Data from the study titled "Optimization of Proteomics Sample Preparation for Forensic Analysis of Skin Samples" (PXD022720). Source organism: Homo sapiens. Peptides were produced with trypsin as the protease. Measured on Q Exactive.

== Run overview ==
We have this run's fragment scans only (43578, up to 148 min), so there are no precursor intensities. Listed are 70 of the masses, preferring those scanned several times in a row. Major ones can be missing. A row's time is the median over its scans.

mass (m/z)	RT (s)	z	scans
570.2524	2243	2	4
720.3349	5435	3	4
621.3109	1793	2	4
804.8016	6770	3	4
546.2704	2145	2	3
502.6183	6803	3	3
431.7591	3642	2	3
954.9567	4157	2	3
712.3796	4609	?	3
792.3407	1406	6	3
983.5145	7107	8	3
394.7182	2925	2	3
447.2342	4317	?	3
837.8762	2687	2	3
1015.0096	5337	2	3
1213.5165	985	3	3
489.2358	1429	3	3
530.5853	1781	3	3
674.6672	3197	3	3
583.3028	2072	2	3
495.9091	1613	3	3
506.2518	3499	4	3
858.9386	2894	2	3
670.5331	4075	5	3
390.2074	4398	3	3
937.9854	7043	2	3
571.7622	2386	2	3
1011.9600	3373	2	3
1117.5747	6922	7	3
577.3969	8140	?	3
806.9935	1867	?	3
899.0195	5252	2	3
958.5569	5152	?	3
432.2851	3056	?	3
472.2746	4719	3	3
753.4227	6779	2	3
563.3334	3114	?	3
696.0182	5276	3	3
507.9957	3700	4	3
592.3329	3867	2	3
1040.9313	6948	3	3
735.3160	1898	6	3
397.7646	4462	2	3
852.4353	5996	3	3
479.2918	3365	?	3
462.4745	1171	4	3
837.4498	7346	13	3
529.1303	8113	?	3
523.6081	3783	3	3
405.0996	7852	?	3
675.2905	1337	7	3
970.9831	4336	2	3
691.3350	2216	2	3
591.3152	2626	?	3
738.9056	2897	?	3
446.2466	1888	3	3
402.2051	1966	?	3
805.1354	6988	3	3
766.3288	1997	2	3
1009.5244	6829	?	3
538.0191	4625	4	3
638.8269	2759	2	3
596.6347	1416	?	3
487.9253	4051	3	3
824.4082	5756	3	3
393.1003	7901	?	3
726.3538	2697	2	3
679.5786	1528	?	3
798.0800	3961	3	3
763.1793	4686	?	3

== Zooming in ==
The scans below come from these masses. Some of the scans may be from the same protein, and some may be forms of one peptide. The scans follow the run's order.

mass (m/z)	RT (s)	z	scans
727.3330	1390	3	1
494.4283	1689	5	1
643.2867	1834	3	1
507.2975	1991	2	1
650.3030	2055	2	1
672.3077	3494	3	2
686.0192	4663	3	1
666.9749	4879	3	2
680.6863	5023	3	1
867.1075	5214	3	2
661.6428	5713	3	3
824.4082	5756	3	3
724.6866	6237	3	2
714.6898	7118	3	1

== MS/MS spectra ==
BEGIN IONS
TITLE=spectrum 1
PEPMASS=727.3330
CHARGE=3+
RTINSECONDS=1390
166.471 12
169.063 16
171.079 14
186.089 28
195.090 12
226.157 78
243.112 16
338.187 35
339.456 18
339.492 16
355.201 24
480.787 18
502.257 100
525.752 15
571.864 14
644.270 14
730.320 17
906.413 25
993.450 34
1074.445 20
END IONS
Match: GQGEQGSTGGTNISSTSEPKEE
Conf.: 90%
From: Extracellular matrix protein 1 (ECM1, Q16610)
Fragment matches: 502.26 (y4), 226.16 (int. PK), 993.45 (y9), 186.09 (b2), 906.41 (y8), 355.20 (int. EPK), 1074.45 (b12), 169.06 (b2-NH3), 243.11 (b3), 644.27 (b7)

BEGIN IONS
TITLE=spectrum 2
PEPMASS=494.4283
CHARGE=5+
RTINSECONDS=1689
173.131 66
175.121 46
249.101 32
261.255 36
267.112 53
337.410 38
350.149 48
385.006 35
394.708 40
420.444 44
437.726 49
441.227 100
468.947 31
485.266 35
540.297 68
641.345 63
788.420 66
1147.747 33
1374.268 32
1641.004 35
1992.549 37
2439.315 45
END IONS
Match: EHTYGQAGSQHEEPEFTVHER
Conf.: 90%
From: Filaggrin-2 (FLG2, Q5D862)
Fragment matches: 441.23 (y3), 540.30 (y4), 788.42 (y6), 641.35 (y5), 267.11 (b2), 350.15 (b3-H2O), 175.12 (y1), 394.71 (y6^2), 249.10 (b2-H2O)

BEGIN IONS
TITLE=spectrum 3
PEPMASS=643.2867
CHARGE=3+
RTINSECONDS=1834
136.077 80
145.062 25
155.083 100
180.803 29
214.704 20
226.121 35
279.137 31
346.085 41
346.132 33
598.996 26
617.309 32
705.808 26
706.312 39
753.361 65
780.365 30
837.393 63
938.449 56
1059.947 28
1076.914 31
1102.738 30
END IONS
Match: GPAEYDYGHTGYGPSGGSR
Conf.: 90%
From: Filaggrin-2 (FLG2, Q5D862)
Fragment matches: 155.08 (b2), 136.08 (imm Y), 837.39 (y9), 938.45 (y10), 706.31 (y14^2 iso1), 226.12 (b3), 617.31 (y7), 780.37 (y8), 705.81 (y14^2), 145.06 (int. SG)

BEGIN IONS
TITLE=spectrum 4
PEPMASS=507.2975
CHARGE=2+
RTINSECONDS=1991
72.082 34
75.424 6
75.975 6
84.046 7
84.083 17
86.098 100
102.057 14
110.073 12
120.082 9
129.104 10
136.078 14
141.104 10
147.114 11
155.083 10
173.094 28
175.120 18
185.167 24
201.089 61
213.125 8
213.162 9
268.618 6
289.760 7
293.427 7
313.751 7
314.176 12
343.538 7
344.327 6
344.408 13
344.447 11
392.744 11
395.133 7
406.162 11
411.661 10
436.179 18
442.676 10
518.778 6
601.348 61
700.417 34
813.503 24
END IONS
Match: AELVGQLQR
Conf.: 99%
From: Phospholysine phosphohistidine inorganic pyrophosphate phosphatase (LHPP, Q9H008)
Fragment matches: 86.10 (imm L/I), 601.35 (y5), 201.09 (b2), 700.42 (y6), 72.08 (imm V), 173.09 (a2), 813.50 (y7), 185.17 (int. LV-CO), 175.12 (y1), 102.06 (imm E), 314.18 (b3), 213.16 (int. LV), 84.05 (imm E-H2O)

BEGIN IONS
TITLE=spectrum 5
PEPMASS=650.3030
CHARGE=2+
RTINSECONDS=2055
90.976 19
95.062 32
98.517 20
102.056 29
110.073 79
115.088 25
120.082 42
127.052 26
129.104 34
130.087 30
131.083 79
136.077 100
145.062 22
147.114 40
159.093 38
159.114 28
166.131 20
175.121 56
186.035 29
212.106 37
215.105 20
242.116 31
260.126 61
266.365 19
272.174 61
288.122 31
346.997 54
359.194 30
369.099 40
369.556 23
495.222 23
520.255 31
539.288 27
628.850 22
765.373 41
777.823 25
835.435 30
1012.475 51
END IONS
Match: unknown

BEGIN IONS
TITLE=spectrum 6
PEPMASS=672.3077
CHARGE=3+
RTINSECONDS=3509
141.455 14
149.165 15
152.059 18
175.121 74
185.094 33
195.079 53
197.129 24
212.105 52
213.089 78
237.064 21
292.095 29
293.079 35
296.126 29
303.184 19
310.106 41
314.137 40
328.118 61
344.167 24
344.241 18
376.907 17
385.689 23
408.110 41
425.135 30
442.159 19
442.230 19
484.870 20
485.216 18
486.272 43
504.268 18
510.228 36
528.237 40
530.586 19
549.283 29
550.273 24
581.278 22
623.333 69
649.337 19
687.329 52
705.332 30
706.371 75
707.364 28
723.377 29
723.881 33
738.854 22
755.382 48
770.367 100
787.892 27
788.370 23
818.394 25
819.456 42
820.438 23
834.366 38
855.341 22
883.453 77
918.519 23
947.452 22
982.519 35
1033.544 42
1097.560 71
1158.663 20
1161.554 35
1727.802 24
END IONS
Match: NPDDPDTVDVIM[Oxidation]HM[Oxidation]LDR
Conf.: 99%
From: Filaggrin-2 (FLG2, Q5D862)
Fragment matches: 770.37 (y6-CH4SO), 883.45 (y7-CH4SO), 175.12 (y1), 623.33 (y5-CH4SO), 328.12 (int. PDD), 195.08 (b2-NH3), 212.11 (b2), 687.33 (y5), 486.27 (y4-CH4SO), 310.11 (b3-NH3), 528.24 (int. PDTVD), 314.14 (int. PDT), 834.37 (y6), 1161.55 (y9), 982.52 (y8-CH4SO), 425.14 (b4-NH3), 296.13 (int. PDT-H2O), 549.28 (y9-CH4SO^2), 550.27 (y4), 344.17 (y5^2), 581.28 (y9^2), 947.45 (y7), 738.85 (y12^2), 442.16 (b4)

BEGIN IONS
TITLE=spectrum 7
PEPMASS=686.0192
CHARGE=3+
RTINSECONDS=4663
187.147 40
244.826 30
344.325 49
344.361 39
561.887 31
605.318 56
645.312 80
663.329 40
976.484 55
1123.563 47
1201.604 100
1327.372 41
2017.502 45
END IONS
Match: AM[Oxidation]AGLGQPLPQEELDAMIR
Conf.: 60%
Other candidates: something else - 40%
From: Calmodulin-like protein 5 (CALML5, Q9NZT1), if the peptide is right
Fragment matches: 1201.60 (y10), 645.31 (b7), 605.32 (y5), 976.48 (y8)

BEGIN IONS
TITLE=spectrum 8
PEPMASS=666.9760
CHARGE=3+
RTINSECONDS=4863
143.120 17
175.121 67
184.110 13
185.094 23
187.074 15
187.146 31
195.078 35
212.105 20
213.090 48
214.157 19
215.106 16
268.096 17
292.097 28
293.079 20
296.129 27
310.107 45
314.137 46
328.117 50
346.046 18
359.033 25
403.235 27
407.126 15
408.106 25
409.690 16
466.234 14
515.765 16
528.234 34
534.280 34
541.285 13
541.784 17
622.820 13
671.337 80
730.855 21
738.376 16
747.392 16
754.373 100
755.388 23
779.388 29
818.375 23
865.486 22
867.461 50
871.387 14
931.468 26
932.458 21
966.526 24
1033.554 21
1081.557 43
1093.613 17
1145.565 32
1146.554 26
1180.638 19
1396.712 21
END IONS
Compared with scan 6, the neutral mass is about 16.00 Da lighter. The peaks in common include that scan's b2 and y1. Moved by the same mass: that scan's y4 to 534.28, y5 to 671.34, y6 to 818.38, y7 to 931.47, y9 to 1145.57.
Match: NPDDPDTVDVIM[Oxidation]HMLDR
Conf.: 99%
From: Filaggrin-2 (FLG2, Q5D862)
Fragment matches: 754.37 (y6-CH4SO), 671.34 (y5), 175.12 (y1), 328.12 (int. PDD), 867.46 (y7-CH4SO), 314.14 (int. PDT), 310.11 (b3-NH3), 1081.56 (y9-CH4SO), 195.08 (b2-NH3), 534.28 (y4), 528.23 (int. PDTVD), 1145.57 (y9), 779.39 (y13^2), 296.13 (int. PDT-H2O), 403.24 (y3), 931.47 (y7), 966.53 (y8-CH4SO), 818.38 (y6), 730.86 (y12^2), 1396.71 (y12-CH4SO), 212.11 (b2), 515.77 (y8^2), 409.69 (y6^2), 466.23 (y7^2), 622.82 (y10^2), 184.11 (a2)

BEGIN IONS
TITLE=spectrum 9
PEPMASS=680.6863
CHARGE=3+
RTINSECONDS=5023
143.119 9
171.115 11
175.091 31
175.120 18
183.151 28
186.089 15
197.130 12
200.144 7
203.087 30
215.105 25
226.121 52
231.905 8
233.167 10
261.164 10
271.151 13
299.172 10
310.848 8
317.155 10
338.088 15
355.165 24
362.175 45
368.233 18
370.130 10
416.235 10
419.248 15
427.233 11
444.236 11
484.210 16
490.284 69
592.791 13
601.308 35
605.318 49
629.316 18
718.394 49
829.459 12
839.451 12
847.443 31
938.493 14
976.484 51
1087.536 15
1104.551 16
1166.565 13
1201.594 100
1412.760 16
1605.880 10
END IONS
Match: AMAGLGQPLPQEELDAMIR
Conf.: 99%
From: Calmodulin-like protein 5 (CALML5, Q9NZT1)
Fragment matches: 1201.59 (y10), 490.28 (y4), 226.12 (int. QP), 976.48 (y8), 718.39 (y6), 605.32 (y5), 601.31 (y10^2), 847.44 (y7), 175.09 (a2), 203.09 (b2), 355.17 (int. PQE), 175.12 (y1), 629.32 (b7), 1104.55 (y9), 484.21 (int. PQEE), 186.09 (int. GQ), 419.25 (y3), 1087.54 (y9-NH3), 592.79 (y10-NH3^2), 839.45 (b9), 444.24 (b5), 171.12 (int. GL), 416.24 (a5), 299.17 (int. LGQ), 143.12 (int. GL-CO)

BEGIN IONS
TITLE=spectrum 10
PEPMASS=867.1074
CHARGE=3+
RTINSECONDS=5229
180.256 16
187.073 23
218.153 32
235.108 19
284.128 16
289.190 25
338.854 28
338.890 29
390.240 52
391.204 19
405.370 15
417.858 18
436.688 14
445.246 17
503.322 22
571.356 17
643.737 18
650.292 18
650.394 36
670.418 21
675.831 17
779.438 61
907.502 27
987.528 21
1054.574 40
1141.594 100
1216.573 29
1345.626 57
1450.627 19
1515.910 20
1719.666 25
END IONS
Match: KLISEVDSDGDGEISFQEFLTAAK
Conf.: 99%
From: Calmodulin-like protein 5 (CALML5, Q9NZT1)
Fragment matches: 1141.59 (y10), 779.44 (y7), 1345.63 (b13), 390.24 (y4), 1054.57 (y9), 650.39 (y6), 218.15 (y2), 1216.57 (b12), 907.50 (y8), 289.19 (y3), 187.07 (int. GE), 503.32 (y5), 670.42 (b6), 987.53 (b9), 571.36 (b5), 445.25 (y8-H2O^2)

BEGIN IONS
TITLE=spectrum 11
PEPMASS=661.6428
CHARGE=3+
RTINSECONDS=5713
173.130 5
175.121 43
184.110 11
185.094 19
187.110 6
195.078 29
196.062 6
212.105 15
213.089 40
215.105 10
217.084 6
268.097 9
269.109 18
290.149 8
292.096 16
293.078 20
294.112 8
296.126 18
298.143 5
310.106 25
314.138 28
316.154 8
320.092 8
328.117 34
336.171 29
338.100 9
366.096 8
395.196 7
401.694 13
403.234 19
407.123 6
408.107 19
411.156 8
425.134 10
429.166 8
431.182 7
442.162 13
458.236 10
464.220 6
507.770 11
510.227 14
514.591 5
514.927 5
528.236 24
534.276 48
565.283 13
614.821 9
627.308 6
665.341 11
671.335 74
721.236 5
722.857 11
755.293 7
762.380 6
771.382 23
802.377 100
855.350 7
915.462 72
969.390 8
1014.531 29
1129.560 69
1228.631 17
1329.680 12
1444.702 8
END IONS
Relative to scan 8, this peptide measures about 16.00 Da lighter. Shared peaks include scan 8's b2, y1, y3, y4 and y5. Moved by the same mass, divided by the ion's charge: scan 8's y6 to 802.38, y6^2 to 401.69, y7 to 915.46, y7^2 to 458.24, y8^2 to 507.77.
Match: NPDDPDTVDVIMHMLDR
Conf.: 99%
From: Filaggrin-2 (FLG2, Q5D862)
Fragment matches: 802.38 (y6), 671.34 (y5), 915.46 (y7), 1129.56 (y9), 534.28 (y4), 175.12 (y1), 213.09 (int. PD), 328.12 (int. PDD), 336.17 (y5^2), 1014.53 (y8), 195.08 (b2-NH3), 314.14 (int. PDT), 310.11 (b3-NH3), 528.24 (int. PDTVD), 771.38 (y13^2), 403.23 (y3), 185.09 (int. PD-CO), 269.11 (int. MH), 296.13 (int. PDT-H2O), 1228.63 (y10), 212.11 (b2), 565.28 (y9^2), 401.69 (y6^2), 442.16 (b4), 1329.68 (y11), 722.86 (y12^2), 507.77 (y8^2), 665.34 (y11^2), 184.11 (a2), 425.13 (b4-NH3), 215.11 (int. VD), 458.24 (y7^2), 614.82 (y10^2), 1444.70 (y12), 316.15 (int. DTV), 290.15 (y2), 969.39 (b9), 429.17 (int. DPDT), 755.29 (b7), 431.18 (int. DTVD), 187.11 (int. VD-CO), 217.08 (int. DT), 762.38 (y13-H2O^2), 627.31 (int. PDTVDV), 298.14 (int. DTV-H2O)

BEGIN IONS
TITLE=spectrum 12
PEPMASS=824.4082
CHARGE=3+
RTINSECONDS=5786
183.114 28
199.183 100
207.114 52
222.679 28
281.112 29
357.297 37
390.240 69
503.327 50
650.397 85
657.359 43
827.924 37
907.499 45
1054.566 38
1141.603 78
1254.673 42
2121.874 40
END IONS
Against scan 10, this peptide measures about 128.10 Da lighter. Shared peaks include that scan's y4, y5, y6, y8, y9 and y10.
Match: LISEVDSDGDGEISFQEFLTAAK
Conf.: 90%
From: Calmodulin-like protein 5 (CALML5, Q9NZT1)
Fragment matches: 199.18 (a2), 650.40 (y6), 1141.60 (y10), 390.24 (y4), 503.33 (y5), 907.50 (y8), 657.36 (b6), 1254.67 (y11), 1054.57 (y9)

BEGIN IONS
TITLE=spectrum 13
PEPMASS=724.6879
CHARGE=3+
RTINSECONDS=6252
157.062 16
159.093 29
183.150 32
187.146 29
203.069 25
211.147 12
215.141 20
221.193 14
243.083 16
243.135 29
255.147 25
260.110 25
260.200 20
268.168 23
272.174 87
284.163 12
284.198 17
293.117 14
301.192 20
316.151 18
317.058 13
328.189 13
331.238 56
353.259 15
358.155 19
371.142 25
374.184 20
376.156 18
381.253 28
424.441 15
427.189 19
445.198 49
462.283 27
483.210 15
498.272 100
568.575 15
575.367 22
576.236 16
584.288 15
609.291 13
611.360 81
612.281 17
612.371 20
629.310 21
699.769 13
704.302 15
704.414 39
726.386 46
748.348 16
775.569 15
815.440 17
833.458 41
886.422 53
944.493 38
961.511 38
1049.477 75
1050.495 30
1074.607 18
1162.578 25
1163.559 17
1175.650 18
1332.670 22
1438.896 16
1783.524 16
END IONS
Match: unknown

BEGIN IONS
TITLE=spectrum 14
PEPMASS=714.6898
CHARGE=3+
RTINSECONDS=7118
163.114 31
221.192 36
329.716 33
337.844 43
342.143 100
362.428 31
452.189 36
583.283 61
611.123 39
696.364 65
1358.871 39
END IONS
Match: ADGYVDNLAEAVDLLLQHAD
Conf.: 60%
Other candidates: something else - 40%
From: Phospholysine phosphohistidine inorganic pyrophosphate phosphatase (LHPP, Q9H008), if the peptide is right
Fragment matches: 342.14 (y3), 696.36 (y6), 583.28 (y5), 452.19 (y4-H2O)

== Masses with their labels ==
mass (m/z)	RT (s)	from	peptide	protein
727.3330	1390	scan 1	GQGEQGSTGGTNISSTSEPKEE	ECM1
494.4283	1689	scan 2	EHTYGQAGSQHEEPEFTVHER	FLG2
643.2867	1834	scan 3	GPAEYDYGHTGYGPSGGSR	FLG2
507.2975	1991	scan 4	AELVGQLQR	LHPP
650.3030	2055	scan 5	not assigned	-
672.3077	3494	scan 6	NPDDPDTVDVIM[Oxidation]HM[Oxidation]LDR	FLG2
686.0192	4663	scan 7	AM[Oxidation]AGLGQPLPQEELDAMIR (uncertain)	CALML5, if the peptide is right
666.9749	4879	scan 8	NPDDPDTVDVIM[Oxidation]HMLDR	FLG2
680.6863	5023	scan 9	AMAGLGQPLPQEELDAMIR	CALML5
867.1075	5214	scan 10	KLISEVDSDGDGEISFQEFLTAAK	CALML5
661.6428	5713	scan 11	NPDDPDTVDVIMHMLDR	FLG2
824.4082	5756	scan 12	LISEVDSDGDGEISFQEFLTAAK	CALML5
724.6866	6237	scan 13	not assigned	-
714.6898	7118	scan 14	ADGYVDNLAEAVDLLLQHAD (uncertain)	LHPP, if the peptide is right

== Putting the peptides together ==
- Scans 2, 3, 6, 8 and 11: 3 peptides of Filaggrin-2 (FLG2, Q5D862). These scans cover residues 47-63, 1596-1616 and 2350-2368 of its 2391 residues.
- Scans 9, 10 and 12: 3 peptides of Calmodulin-like protein 5 (CALML5, Q9NZT1). These scans cover residues 51-74 and 106-124 of its 146 residues. Scan 7 may belong here too.